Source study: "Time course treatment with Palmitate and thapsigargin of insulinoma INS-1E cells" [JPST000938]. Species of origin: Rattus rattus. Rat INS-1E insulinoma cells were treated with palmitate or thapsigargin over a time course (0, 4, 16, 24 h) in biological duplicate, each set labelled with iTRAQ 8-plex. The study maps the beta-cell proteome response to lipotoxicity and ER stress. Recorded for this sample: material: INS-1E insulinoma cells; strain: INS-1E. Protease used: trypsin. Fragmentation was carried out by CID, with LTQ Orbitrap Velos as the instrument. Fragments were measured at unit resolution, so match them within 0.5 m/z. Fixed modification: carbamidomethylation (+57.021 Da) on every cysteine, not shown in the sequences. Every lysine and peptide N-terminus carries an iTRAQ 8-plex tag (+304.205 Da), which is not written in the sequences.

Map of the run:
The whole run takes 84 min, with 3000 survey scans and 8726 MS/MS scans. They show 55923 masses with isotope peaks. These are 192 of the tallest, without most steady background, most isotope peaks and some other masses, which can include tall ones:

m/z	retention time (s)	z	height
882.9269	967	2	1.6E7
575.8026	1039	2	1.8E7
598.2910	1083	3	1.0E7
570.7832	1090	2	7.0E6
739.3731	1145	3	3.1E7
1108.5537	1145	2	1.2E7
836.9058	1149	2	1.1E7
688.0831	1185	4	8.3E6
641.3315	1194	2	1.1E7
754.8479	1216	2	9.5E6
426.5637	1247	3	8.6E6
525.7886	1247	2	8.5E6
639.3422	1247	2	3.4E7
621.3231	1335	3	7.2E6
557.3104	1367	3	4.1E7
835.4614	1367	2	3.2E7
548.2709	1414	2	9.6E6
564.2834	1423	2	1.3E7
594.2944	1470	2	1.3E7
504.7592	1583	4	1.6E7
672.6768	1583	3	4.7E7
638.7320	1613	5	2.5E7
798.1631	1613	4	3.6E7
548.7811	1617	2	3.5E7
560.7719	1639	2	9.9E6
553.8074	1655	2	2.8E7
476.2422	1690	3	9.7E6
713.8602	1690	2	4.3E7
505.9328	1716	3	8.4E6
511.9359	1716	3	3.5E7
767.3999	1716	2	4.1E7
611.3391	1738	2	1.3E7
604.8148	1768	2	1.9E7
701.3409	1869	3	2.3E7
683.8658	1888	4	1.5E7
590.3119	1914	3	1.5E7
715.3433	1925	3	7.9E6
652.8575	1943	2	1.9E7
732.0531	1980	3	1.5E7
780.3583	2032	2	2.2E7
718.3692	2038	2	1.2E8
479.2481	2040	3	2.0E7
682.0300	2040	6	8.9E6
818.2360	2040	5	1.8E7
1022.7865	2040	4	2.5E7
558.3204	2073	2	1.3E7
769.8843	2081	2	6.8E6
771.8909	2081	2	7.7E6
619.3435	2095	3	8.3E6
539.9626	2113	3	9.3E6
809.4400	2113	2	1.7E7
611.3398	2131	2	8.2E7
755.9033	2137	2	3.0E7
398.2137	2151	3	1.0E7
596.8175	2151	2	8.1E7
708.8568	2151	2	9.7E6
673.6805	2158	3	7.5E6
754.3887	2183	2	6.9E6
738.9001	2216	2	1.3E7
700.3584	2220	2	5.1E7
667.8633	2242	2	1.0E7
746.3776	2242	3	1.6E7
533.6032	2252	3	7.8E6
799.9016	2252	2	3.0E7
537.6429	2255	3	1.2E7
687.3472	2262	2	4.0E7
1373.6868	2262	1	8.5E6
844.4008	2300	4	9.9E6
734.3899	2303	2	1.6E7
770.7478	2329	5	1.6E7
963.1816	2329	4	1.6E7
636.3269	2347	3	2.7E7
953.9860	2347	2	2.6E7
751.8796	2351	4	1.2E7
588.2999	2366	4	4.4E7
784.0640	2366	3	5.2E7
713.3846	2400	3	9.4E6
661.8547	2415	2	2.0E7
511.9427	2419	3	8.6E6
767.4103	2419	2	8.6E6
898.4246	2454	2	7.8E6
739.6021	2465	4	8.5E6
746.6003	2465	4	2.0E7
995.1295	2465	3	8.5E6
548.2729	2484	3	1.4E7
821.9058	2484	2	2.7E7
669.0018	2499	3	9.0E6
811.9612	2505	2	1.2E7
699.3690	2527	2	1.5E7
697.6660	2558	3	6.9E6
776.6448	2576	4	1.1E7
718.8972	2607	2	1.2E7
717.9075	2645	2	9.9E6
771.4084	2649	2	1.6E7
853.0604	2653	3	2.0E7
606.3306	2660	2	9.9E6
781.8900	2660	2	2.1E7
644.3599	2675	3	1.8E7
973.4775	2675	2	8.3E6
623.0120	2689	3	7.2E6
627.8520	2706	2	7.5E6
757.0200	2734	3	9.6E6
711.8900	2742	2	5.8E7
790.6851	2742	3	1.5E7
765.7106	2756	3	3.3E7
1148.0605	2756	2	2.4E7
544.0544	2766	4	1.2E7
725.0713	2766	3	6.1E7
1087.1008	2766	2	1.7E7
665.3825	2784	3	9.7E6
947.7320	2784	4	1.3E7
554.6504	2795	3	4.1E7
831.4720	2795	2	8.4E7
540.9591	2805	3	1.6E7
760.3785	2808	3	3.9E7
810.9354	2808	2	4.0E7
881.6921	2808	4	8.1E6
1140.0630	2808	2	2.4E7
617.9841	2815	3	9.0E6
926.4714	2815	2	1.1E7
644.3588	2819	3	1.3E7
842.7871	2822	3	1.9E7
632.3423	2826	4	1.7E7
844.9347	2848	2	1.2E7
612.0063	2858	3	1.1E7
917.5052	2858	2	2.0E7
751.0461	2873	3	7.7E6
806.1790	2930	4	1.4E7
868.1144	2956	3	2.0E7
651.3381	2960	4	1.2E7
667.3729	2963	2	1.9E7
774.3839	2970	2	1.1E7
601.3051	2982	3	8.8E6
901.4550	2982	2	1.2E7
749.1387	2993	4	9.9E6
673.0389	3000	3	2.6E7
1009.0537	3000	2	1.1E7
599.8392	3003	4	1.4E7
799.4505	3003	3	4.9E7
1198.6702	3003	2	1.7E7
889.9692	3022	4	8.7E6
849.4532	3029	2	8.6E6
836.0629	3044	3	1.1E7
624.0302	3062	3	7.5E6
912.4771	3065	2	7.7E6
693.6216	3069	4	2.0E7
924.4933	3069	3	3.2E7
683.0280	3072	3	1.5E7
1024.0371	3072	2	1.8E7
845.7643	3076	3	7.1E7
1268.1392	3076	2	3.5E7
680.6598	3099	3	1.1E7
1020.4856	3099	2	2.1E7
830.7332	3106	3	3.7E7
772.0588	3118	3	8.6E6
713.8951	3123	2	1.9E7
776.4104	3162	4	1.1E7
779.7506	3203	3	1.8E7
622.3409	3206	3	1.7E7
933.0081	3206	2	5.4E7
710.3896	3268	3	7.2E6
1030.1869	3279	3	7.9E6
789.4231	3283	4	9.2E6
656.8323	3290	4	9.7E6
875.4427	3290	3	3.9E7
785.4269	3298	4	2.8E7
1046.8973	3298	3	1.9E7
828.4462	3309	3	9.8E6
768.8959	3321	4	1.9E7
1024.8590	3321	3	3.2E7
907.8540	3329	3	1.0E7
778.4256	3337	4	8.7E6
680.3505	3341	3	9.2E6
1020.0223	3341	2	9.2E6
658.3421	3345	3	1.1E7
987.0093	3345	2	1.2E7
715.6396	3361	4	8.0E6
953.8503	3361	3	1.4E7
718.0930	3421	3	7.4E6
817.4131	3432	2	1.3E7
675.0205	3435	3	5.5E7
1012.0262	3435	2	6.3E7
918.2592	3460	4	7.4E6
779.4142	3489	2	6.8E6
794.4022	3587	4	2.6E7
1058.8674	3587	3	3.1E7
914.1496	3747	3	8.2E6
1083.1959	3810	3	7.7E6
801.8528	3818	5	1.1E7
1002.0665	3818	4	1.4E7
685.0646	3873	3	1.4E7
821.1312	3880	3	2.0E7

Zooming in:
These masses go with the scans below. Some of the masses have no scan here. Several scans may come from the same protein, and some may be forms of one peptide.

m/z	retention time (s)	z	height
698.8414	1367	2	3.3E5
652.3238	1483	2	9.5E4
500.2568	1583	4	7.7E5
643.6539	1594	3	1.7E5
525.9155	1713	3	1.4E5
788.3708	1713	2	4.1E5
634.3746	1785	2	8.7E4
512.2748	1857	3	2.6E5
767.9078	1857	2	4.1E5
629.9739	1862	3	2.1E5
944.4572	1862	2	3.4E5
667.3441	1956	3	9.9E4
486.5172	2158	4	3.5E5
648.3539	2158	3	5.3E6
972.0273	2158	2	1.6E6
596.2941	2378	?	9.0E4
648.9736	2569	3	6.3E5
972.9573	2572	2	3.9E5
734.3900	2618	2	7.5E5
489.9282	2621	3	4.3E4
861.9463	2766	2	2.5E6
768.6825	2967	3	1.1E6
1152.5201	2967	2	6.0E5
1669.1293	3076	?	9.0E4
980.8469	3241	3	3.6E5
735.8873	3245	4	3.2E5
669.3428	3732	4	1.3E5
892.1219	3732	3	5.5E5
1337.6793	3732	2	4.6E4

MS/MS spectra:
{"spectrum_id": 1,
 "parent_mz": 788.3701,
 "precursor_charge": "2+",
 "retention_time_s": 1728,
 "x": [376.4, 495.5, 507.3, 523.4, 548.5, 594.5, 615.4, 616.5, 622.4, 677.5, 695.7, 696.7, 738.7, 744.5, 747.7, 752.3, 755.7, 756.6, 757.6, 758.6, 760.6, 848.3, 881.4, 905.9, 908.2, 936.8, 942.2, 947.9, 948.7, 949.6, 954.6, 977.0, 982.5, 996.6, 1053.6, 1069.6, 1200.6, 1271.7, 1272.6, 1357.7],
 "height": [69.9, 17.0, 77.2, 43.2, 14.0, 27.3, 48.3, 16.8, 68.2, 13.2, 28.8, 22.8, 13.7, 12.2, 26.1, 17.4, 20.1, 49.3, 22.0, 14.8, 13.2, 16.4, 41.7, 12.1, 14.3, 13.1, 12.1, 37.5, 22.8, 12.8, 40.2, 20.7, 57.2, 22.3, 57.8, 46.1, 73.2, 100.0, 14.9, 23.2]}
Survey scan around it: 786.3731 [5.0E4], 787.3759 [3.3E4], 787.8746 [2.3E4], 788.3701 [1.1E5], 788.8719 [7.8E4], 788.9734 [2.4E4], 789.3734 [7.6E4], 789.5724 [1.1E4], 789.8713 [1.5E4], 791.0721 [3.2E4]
Top candidate: AFATGSDDATCR, 0.99
From: Guanine nucleotide-binding protein G(I)/G(S)/G(T) subunit beta-1 (Gnb1, P54311, Rattus norvegicus) (or a close relative)
Peak identities:
ion	m/z
y4	507.3
y5	622.4
y8	881.4
y9	982.5
y10	1053.6
y11	1200.6
b1	376.4
b2	523.4
b3	594.5
b7	954.6
b8	1069.6
b4-H2O	677.5
a2	495.5

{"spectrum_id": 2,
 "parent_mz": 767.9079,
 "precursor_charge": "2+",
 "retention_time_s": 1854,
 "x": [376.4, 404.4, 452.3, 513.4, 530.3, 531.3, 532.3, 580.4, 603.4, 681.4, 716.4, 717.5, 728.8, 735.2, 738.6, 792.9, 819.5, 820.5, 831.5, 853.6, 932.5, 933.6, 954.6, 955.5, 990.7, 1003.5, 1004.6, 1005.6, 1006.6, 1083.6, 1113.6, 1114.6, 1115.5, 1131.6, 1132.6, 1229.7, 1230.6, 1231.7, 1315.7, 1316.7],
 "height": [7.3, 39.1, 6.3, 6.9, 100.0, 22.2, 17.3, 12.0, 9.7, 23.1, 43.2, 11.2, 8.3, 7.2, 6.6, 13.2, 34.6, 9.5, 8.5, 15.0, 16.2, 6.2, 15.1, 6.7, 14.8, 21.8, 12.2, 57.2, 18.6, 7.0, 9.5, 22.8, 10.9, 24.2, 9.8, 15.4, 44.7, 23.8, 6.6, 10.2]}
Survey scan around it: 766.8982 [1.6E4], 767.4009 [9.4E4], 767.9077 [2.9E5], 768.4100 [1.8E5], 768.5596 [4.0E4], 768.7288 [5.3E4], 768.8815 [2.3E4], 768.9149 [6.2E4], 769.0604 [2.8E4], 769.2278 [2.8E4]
Top candidate: VQATDADAGLNR, 0.99
From: FAT atypical cadherin 1 (Fat1, A0A8I6AQL3, Rattus norvegicus)
Peak identities:
ion	m/z
y5	530.3
y7	716.4
y8	831.5
y9	932.5
y10	1003.5
y11	1131.6
b1	404.4
b3	603.4
b5	819.5
b7	1005.6
y5-NH3	513.4
y11-H2O	1113.6
y11-NH3	1114.6
b10-NH3	1229.7
a1	376.4
y5 13C	531.3
y7 13C	717.5
b5 13C	820.5
y9 13C	933.6
y10 13C	1004.6
b7 13C	1006.6
y11-NH3 13C	1115.5
y11 13C	1132.6

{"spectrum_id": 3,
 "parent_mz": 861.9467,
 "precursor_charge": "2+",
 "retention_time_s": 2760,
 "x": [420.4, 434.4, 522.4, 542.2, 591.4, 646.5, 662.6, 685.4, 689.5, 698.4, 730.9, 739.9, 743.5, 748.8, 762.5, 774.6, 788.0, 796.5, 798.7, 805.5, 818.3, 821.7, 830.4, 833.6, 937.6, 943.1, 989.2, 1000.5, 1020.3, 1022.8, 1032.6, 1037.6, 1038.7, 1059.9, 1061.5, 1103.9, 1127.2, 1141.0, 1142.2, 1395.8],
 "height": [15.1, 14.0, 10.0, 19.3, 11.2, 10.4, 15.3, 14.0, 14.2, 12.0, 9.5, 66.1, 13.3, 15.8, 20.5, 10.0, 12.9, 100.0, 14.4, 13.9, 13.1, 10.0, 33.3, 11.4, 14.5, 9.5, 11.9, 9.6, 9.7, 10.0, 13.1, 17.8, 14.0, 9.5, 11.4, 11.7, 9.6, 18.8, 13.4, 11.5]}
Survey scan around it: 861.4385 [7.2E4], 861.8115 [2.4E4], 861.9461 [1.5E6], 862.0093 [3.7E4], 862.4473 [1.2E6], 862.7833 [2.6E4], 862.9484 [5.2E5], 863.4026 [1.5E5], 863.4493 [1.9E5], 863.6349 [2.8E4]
Top candidate: not identified

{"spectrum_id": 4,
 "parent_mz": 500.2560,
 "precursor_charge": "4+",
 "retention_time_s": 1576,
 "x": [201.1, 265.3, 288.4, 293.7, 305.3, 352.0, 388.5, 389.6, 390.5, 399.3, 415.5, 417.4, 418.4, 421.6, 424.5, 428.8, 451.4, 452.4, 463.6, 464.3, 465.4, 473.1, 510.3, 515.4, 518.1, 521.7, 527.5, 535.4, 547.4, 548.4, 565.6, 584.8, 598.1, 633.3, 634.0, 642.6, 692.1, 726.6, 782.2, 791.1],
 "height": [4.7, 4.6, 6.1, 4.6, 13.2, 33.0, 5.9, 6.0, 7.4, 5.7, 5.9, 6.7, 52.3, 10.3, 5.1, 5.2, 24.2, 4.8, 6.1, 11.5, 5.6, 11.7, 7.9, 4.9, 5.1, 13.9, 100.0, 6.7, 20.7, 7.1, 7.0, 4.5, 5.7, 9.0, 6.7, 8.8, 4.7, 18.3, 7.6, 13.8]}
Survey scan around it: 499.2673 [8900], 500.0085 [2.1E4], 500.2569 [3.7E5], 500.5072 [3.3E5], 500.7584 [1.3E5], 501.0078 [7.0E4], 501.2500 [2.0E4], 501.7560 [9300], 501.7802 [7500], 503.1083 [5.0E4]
Top candidate: LEGED(-18.01)DPDRSM(+15.99)K, 0.65; else LEGEDD(-18.01)PDRSM(+15.99)K, 0.10; else LEGE(-18.01)DDPDRSM(+15.99)K, 0.10
Same sequence; the site is what is uncertain.
From: Chromogranin-A (Chga, P10354, Rattus norvegicus)
Peak identities under the best match:
ion	m/z
y1	451.4
y4^2	421.6
y6^2	527.5
y6^3	352.0
y7^2	584.8
y8^2	633.3
y10^2	726.6
y11^2	791.1
b1	418.4
b2	547.4
b6^2	473.1
b6-H2O^2	464.3
b7^2 or y11-H2O^3	521.7
y1 13C	452.4
b2 13C	548.4

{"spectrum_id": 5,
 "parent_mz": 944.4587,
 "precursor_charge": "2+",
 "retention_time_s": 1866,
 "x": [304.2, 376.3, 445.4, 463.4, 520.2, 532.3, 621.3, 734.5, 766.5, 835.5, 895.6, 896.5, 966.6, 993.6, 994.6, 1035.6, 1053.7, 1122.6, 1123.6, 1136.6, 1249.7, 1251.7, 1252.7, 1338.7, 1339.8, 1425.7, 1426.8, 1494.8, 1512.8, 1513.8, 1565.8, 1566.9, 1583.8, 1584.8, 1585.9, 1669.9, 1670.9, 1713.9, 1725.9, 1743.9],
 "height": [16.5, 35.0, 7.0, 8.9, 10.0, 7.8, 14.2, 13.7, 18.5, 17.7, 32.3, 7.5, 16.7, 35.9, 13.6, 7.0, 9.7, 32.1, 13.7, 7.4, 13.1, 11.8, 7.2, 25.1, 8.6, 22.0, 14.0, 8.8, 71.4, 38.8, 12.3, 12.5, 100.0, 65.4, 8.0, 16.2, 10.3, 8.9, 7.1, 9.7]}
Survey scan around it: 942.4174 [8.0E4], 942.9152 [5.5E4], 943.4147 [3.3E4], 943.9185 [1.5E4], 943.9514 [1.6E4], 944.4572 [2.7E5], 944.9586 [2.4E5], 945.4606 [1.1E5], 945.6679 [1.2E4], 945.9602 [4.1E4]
Top candidate: ASSSEEASTLTSEER, 0.99
From: Leucine zipper like post translational regulator 1 (Lztr1, A0ABZ3NNP9, Rattus norvegicus)
Peak identities:
ion	m/z
y2	304.2
y4	520.2
y5	621.3
y6	734.5
y7	835.5
y9	993.6
y10	1122.6
y11	1251.7
y12	1338.7
y13	1425.7
y14	1512.8
b1	376.3
b2	463.4
b5	766.5
b6	895.6
b7	966.6
b8	1053.7
b14	1713.9
y14-H2O	1494.8
b2-H2O	445.4
b3-H2O	532.3
b8-H2O	1035.6
b9-H2O	1136.6
b10-H2O	1249.7
b6 13C	896.5
y9 13C	994.6
y10 13C	1123.6
y11 13C	1252.7
y12 13C	1339.8
y13 13C	1426.8
y14 13C	1513.8

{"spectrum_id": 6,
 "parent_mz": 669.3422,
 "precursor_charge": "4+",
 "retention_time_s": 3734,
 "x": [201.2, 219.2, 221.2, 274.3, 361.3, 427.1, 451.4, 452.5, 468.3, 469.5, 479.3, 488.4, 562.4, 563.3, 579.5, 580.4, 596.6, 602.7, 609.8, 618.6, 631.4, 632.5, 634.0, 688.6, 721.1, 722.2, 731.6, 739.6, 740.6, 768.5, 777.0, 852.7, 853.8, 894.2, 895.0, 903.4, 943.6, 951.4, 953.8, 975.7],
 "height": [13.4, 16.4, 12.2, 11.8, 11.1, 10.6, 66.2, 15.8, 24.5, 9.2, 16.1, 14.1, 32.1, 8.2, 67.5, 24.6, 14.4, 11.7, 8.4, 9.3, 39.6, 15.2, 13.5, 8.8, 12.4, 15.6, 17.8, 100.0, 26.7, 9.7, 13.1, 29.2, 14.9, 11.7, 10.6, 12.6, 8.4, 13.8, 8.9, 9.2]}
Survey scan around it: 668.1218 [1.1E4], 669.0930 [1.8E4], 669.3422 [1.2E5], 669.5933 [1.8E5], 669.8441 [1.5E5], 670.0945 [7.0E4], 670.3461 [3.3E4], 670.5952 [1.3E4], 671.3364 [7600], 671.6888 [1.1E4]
Top candidate: YYGGTEFIDELETLCQK, 0.99
From: Serine hydroxymethyltransferase (Shmt1, Q6TXG7, Rattus norvegicus)
Peak identities:
ion	m/z
y1	451.4
y2	579.5
y3	739.6
y4^2	427.1
y10^2	777.0
b1	468.3
b2	631.4
b3	688.6
b8^2	618.6
b10-H2O^2	731.6
y4 or b12-H2O^2	852.7
y1 13C	452.5
b1 13C	469.5
y2 13C	580.4
b2 13C	632.5

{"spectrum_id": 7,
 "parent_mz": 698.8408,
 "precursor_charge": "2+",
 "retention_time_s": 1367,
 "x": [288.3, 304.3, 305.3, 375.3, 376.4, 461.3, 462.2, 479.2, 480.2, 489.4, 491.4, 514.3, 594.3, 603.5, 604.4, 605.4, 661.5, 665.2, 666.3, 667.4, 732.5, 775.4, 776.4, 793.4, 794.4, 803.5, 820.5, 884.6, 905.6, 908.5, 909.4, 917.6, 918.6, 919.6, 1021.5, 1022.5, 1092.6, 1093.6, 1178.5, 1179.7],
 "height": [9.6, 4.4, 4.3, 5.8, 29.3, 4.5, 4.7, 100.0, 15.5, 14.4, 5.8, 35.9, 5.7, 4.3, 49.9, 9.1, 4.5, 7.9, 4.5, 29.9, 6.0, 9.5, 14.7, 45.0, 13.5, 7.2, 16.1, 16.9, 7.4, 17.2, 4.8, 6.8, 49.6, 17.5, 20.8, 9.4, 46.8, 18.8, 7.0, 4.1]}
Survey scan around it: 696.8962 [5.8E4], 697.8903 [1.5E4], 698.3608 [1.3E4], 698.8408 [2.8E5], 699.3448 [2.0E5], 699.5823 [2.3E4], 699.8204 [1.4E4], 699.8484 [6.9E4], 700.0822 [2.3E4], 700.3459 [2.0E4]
Top candidate: ALDQADSGCR, 0.99
From: Mitochondrial dynamics protein MID51 (Mief1, Q5XIS8, Rattus norvegicus)
Peak identities:
ion	m/z
y4	479.2
y5	594.3
y7	793.4
y8	908.5
y9	1021.5
b1	376.4
b2	489.4
b3	604.4
b4	732.5
b5	803.5
b6	918.6
y3-NH3	375.3
y4-NH3	462.2
y7-H2O	775.4
y7-NH3	776.4
y4 13C	480.2
b3 13C	605.4
y7 13C	794.4
y8 13C	909.4
b6 13C	919.6
y9 13C	1022.5

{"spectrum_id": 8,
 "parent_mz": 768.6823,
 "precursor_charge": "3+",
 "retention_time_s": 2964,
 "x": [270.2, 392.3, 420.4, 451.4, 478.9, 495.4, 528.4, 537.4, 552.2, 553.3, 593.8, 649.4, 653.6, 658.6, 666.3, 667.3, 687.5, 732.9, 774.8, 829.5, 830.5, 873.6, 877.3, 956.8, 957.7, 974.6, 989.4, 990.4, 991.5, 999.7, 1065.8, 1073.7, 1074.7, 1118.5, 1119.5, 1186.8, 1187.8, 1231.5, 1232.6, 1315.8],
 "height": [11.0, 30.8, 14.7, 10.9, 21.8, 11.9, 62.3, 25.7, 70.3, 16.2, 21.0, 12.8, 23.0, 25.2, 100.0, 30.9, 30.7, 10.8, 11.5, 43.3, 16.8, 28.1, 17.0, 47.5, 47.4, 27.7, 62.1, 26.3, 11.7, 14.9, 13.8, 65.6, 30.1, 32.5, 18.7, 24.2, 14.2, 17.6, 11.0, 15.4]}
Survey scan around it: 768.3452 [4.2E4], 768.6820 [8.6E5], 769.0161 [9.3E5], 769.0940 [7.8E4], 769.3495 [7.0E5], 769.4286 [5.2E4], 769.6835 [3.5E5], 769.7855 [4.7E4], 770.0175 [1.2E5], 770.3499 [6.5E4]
Top candidate: DGPLGETVLECYNCGCR, 0.99
From: Regulator of nonsense transcripts 1 (Upf1, A0A0U1RS25, Rattus norvegicus)
Peak identities:
ion	m/z
y3	392.3
y4	552.2
y5	666.3
y6	829.5
y7	989.4
y7^2	495.4
y8	1118.5
y9	1231.5
b1	420.4
b4	687.5
b6	873.6
b7	974.6
b8	1073.7
b8^2	537.4
b9	1186.8
b9^2	593.8
b10	1315.8
b10^2	658.6
b13^2	877.3
b16^2	1065.8
b8-H2O^2	528.4
y5-NH3 or b10-H2O^2	649.4
y4 13C	553.3
y5 13C	667.3
y6 13C	830.5
y7 13C	990.4
b8 13C	1074.7
y8 13C	1119.5
b9 13C	1187.8
y9 13C	1232.6

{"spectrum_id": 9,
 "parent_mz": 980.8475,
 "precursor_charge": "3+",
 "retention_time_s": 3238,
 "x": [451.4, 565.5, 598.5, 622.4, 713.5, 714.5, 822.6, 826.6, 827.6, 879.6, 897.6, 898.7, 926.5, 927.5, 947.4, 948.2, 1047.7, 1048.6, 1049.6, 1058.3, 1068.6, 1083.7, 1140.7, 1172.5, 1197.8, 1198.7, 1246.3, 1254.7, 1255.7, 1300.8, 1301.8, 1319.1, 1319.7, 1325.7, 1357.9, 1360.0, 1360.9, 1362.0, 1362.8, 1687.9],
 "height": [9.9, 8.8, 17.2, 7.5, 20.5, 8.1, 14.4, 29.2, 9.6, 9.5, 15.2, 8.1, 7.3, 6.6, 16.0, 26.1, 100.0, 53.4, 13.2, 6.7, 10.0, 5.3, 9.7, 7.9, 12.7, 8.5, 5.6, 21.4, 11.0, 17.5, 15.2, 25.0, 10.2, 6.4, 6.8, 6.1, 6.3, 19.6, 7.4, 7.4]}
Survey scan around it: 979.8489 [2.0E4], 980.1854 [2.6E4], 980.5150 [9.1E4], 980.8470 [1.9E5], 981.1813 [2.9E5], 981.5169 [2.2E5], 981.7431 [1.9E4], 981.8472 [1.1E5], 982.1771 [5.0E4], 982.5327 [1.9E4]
Top candidate: LFGEAGPAPGVGGGGSAGGGDAALDFK, 0.99
From: K Homology domain-containing protein (Ankhd1, A0ABK0LAD1, Rattus norvegicus)
Peak identities:
ion	m/z
y1	451.4
y2	598.5
y3	713.5
y4	826.6
y5	897.6
y7	1083.7
y8	1140.7
y9	1197.8
y10	1254.7
y11	1325.7
y19^2	947.4
b2	565.5
b3	622.4
b5	822.6
b6	879.6
b8	1047.7
b11	1300.8
b12	1357.9
b23^2	1058.3
b25^2	1172.5
y3 13C	714.5
y4 13C	827.6
y5 13C	898.7
b8 13C	1048.6
y9 13C	1198.7
y10 13C	1255.7
b11 13C	1301.8

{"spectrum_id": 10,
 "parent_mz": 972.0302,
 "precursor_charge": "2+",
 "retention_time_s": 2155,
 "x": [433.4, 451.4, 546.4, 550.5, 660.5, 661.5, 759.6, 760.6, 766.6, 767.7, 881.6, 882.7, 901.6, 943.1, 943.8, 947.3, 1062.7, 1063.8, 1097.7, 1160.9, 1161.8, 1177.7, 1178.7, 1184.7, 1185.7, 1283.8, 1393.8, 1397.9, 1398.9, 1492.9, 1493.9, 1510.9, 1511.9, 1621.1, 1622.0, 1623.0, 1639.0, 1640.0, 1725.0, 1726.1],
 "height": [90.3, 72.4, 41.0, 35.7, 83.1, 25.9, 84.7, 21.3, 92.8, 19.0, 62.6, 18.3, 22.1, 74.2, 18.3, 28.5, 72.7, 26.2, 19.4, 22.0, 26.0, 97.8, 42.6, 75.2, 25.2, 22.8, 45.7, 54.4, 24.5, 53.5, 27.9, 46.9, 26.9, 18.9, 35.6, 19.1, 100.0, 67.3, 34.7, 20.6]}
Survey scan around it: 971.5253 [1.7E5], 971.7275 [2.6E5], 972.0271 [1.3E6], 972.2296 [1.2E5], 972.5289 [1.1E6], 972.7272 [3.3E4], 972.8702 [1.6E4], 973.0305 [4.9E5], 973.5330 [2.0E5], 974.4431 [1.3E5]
Top candidate: QINVSTDDSEVK, 0.99
From: U4/U6 small nuclear ribonucleoprotein Prp4 (Prpf4, D4A7J8, Rattus norvegicus)
Peak identities:
ion	m/z
y1	451.4
y2	550.5
y4	766.6
y5	881.6
y7	1097.7
y8	1184.7
y9	1283.8
y10	1397.9
y11	1510.9
b1	433.4
b2	546.4
b3	660.5
b4	759.6
b7	1062.7
b8	1177.7
b10	1393.8
b11	1492.9
b4 13C	760.6
y4 13C	767.7
y5 13C	882.7
b7 13C	1063.8
b8 13C	1178.7
y8 13C	1185.7
y10 13C	1398.9
y11 13C	1511.9

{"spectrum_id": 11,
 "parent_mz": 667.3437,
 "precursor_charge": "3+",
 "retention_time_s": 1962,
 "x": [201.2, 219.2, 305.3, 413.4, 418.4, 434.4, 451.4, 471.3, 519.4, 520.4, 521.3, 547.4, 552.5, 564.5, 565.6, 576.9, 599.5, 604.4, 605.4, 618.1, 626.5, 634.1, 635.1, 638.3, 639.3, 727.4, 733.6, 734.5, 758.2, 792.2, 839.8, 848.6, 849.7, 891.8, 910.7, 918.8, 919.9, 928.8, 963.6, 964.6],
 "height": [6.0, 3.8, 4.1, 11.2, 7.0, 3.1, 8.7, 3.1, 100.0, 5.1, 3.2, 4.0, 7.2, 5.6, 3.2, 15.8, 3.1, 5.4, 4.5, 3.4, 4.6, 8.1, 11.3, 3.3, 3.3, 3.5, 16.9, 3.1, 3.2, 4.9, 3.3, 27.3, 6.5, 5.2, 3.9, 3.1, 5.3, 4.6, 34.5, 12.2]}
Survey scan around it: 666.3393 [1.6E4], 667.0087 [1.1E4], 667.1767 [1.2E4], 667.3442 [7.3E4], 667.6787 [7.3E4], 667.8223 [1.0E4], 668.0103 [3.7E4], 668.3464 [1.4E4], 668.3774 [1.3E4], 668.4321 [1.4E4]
Top candidate: LEGEDDPDRSMK, 0.99
From: Chromogranin-A (Chga, P10354, Rattus norvegicus)
Peak identities:
ion	m/z
y1	451.4
y4^2	413.4
y7^2	576.9
y10^2	727.4
y11^2	792.2
b1	418.4
b2	547.4
b3	604.4
b4	733.6
b5	848.6
b6	963.6
y1-NH3	434.4
y2-H2O	564.5
a2 or y6^2	519.4
b4 13C	734.5
b5 13C	849.7
b6 13C	964.6

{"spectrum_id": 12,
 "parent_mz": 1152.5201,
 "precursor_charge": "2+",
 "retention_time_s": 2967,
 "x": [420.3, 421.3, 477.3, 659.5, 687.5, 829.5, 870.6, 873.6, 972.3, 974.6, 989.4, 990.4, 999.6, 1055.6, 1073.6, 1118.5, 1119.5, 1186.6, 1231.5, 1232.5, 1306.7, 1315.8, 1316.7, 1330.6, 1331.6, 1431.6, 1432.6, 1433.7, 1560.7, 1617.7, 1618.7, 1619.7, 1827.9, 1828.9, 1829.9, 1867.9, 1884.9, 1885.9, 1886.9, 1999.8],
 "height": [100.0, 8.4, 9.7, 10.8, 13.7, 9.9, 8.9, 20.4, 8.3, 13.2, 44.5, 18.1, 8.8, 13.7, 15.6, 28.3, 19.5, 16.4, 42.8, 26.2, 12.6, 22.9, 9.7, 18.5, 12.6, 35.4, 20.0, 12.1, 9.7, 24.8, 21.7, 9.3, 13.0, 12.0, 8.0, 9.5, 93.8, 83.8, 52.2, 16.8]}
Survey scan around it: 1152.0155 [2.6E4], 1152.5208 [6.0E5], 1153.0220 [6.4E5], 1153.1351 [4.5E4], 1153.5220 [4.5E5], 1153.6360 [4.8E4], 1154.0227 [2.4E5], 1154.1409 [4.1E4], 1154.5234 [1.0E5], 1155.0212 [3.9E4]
Same neutral mass as scan 8, at another charge and at about the same time. Shared peaks include that scan's b7, b8, b9, b10, y6, y7, y8 and y9.
Top candidate: DGPLGETVLECYNCGCR, 0.99
From: Regulator of nonsense transcripts 1 (Upf1, A0A0U1RS25, Rattus norvegicus)
Peak identities:
ion	m/z
y6	829.5
y7	989.4
y8	1118.5
y9	1231.5
y10	1330.6
y11	1431.6
y12	1560.7
y13	1617.7
y15	1827.9
y16	1884.9
b1	420.3
b2	477.3
b4	687.5
b6	873.6
b7	974.6
b8	1073.6
b9	1186.6
b10	1315.8
y7-NH3	972.3
y16-NH3	1867.9
b8-H2O	1055.6
a4	659.5
b1 13C	421.3
y7 13C	990.4
y8 13C	1119.5
y9 13C	1232.5
b10 13C	1316.7
y10 13C	1331.6
y11 13C	1432.6
y13 13C	1618.7
y15 13C	1828.9
y16 13C	1885.9

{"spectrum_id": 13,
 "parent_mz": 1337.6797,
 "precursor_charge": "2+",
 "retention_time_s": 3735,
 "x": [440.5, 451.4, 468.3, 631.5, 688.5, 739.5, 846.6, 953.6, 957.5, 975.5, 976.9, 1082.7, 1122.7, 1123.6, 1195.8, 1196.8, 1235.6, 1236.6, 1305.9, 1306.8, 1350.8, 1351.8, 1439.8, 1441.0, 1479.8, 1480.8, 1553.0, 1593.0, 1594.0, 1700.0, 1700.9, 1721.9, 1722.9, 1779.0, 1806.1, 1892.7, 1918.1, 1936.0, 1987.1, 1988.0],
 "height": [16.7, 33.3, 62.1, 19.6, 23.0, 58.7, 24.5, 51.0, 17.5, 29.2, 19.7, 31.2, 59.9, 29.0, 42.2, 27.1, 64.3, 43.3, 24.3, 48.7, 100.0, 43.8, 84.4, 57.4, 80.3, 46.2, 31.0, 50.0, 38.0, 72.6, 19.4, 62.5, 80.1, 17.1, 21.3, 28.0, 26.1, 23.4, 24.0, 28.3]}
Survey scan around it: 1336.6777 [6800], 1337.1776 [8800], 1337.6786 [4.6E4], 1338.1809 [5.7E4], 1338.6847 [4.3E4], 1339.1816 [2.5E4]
Same neutral mass as scan 6, at another charge and at about the same time. The peaks in common include that scan's b1, b2, b3, y1 and y3.
Top candidate: YYGGTEFIDELETLCQK, 0.99
From: Serine hydroxymethyltransferase (Shmt1, Q6TXG7, Rattus norvegicus)
Peak identities:
ion	m/z
y1	451.4
y3	739.5
y5	953.6
y6	1082.7
y7	1195.8
y9	1439.8
y10	1553.0
y11	1700.0
y14	1987.1
b1	468.3
b2	631.5
b3	688.5
b5	846.6
b6	975.5
b7	1122.7
b8	1235.6
b9	1350.8
b10	1479.8
b11	1593.0
b12	1721.9
b14	1936.0
b6-H2O	957.5
b14-H2O	1918.1
a1	440.5
b7 13C	1123.6
y7 13C	1196.8
b8 13C	1236.6
b9 13C	1351.8
b10 13C	1480.8
b11 13C	1594.0
y11 13C	1700.9
b12 13C	1722.9
y14 13C	1988.0

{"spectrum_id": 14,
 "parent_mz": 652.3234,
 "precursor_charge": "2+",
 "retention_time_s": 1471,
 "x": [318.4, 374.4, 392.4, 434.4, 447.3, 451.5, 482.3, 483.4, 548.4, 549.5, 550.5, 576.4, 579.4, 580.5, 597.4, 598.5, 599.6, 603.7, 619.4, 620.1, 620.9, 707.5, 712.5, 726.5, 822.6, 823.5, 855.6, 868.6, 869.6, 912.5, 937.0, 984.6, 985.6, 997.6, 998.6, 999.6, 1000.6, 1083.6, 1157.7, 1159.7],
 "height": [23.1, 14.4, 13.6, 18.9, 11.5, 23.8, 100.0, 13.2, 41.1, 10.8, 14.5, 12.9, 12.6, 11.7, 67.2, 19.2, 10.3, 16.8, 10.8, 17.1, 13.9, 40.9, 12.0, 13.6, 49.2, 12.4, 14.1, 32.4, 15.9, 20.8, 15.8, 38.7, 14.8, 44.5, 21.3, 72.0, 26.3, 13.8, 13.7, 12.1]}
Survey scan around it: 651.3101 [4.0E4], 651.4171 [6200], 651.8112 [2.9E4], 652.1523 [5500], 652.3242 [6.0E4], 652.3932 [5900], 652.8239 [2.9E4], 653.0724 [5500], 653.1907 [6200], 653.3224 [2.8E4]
Top candidate: SSIDDSYGR, 0.95
From: Trinucleotide repeat containing adaptor 6C (Tnrc6c, D3ZRA6, Rattus norvegicus)
Peak identities:
ion	m/z
y4	482.3
y5	597.4
y6	712.5
y8	912.5
b1	392.4
b4	707.5
b5	822.6
y5-H2O	579.4
a2	451.5
y4 13C	483.4
y5 13C	598.5
b5 13C	823.5

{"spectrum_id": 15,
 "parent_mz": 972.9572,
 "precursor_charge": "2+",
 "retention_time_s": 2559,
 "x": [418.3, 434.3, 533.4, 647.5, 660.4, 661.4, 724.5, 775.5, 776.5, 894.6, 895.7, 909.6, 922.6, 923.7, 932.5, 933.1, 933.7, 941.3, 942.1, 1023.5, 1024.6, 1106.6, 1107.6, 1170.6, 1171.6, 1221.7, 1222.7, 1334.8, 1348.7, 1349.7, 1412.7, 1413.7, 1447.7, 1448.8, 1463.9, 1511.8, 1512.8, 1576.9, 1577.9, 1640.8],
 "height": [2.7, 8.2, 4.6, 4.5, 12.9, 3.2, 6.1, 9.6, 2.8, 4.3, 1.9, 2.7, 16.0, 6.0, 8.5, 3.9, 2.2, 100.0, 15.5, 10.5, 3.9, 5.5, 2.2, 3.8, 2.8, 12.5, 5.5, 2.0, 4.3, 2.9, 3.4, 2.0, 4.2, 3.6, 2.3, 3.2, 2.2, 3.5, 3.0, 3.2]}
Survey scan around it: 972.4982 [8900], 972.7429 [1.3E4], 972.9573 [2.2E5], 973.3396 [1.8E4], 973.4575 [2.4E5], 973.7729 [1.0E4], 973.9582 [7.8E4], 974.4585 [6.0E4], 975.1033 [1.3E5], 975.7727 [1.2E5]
Top candidate: EVNQFPSDIECM(+15.99)R, 0.99
From: K Homology domain-containing protein (Ankhd1, A0ABK0LAD1, Rattus norvegicus)
Peak identities:
ion	m/z
y5	724.5
y8	1023.5
y9	1170.6
y11	1412.7
y12	1511.8
b1	434.3
b2	533.4
b3	647.5
b4	775.5
b5	922.6
b7	1106.6
b8	1221.7
b9	1334.8
b10	1463.9
a5	894.6
b4 13C	776.5
b5 13C	923.7
y8 13C	1024.6
b7 13C	1107.6
y9 13C	1171.6
b8 13C	1222.7
y11 13C	1413.7
y12 13C	1512.8

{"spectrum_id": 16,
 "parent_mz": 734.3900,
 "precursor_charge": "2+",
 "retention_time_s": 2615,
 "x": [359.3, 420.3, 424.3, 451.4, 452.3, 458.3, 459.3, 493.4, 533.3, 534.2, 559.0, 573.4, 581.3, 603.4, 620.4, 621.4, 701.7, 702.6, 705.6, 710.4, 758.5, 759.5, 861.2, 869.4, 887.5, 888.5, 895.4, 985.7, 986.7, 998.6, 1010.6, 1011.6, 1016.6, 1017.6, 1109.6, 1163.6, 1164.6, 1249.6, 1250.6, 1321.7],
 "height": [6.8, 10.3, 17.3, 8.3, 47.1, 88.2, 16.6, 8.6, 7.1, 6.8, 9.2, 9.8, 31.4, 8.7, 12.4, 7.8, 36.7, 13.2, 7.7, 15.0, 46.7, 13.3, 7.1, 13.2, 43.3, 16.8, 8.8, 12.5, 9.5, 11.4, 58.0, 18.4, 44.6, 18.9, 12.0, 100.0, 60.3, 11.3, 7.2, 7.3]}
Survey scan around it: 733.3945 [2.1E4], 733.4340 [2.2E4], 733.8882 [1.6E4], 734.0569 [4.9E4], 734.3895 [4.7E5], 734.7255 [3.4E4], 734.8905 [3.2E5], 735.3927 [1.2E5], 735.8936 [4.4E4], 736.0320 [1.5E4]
Top candidate: FEEGQDVLAR, 0.99
From: Metal response element binding transcription factor 2 (Mtf2, A0ABK0LFS0, Rattus norvegicus)
Peak identities:
ion	m/z
y3	359.3
y4	458.3
y5	573.4
y6	701.7
y7	758.5
y8	887.5
y9	1016.6
b1	452.3
b2	581.3
b3	710.4
b5	895.4
b6	1010.6
b7	1109.6
y8-H2O	869.4
y9-H2O	998.6
a1	424.3
y4 13C	459.3
y6 13C	702.6
y7 13C	759.5
y8 13C	888.5
b6 13C	1011.6
y9 13C	1017.6

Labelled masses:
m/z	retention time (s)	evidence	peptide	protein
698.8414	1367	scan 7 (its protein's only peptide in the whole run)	ALDQADSGCR	Mief1 (rests on one peptide)
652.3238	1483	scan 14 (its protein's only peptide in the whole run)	SSIDDSYGR	Tnrc6c (rests on one peptide)
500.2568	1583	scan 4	LEGED(-18.01)DPDRSM(+15.99)K (site uncertain)	Chga
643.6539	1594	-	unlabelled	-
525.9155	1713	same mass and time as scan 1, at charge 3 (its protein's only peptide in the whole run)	AFATGSDDATCR	Gnb1 (or a close relative) (rests on one peptide)
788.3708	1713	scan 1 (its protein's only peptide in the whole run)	AFATGSDDATCR	Gnb1 (or a close relative) (rests on one peptide)
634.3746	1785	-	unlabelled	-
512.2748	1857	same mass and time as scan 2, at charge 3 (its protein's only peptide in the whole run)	VQATDADAGLNR	Fat1 (rests on one peptide)
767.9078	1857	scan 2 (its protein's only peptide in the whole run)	VQATDADAGLNR	Fat1 (rests on one peptide)
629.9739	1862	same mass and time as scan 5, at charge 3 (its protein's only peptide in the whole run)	ASSSEEASTLTSEER	Lztr1 (rests on one peptide)
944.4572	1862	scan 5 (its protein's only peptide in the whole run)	ASSSEEASTLTSEER	Lztr1 (rests on one peptide)
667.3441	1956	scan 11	LEGEDDPDRSMK	Chga
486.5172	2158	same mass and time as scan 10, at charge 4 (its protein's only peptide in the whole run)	QINVSTDDSEVK	Prpf4 (rests on one peptide)
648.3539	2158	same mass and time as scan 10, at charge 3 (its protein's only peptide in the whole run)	QINVSTDDSEVK	Prpf4 (rests on one peptide)
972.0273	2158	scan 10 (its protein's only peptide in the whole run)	QINVSTDDSEVK	Prpf4 (rests on one peptide)
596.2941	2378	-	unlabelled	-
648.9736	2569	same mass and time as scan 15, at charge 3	EVNQFPSDIECM(+15.99)R	Ankhd1
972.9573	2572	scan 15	EVNQFPSDIECM(+15.99)R	Ankhd1
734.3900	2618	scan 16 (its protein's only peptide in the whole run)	FEEGQDVLAR	Mtf2 (rests on one peptide)
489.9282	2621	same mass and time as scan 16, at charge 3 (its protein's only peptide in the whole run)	FEEGQDVLAR	Mtf2 (rests on one peptide)
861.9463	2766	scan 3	unlabelled	-
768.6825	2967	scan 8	DGPLGETVLECYNCGCR	Upf1
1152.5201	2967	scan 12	DGPLGETVLECYNCGCR	Upf1
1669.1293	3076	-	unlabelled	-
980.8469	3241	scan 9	LFGEAGPAPGVGGGGSAGGGDAALDFK	Ankhd1
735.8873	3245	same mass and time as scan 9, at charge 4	LFGEAGPAPGVGGGGSAGGGDAALDFK	Ankhd1
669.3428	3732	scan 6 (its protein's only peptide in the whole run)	YYGGTEFIDELETLCQK	Shmt1 (rests on one peptide)
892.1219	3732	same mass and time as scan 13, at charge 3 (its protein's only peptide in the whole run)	YYGGTEFIDELETLCQK	Shmt1 (rests on one peptide)
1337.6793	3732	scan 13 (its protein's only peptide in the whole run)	YYGGTEFIDELETLCQK	Shmt1 (rests on one peptide)

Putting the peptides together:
- Scans 9 and 15: 2 peptides of K Homology domain-containing protein (Ankhd1, A0ABK0LAD1, Rattus norvegicus). These scans cover residues 46-72 and 1372-1384 of its 2540 residues.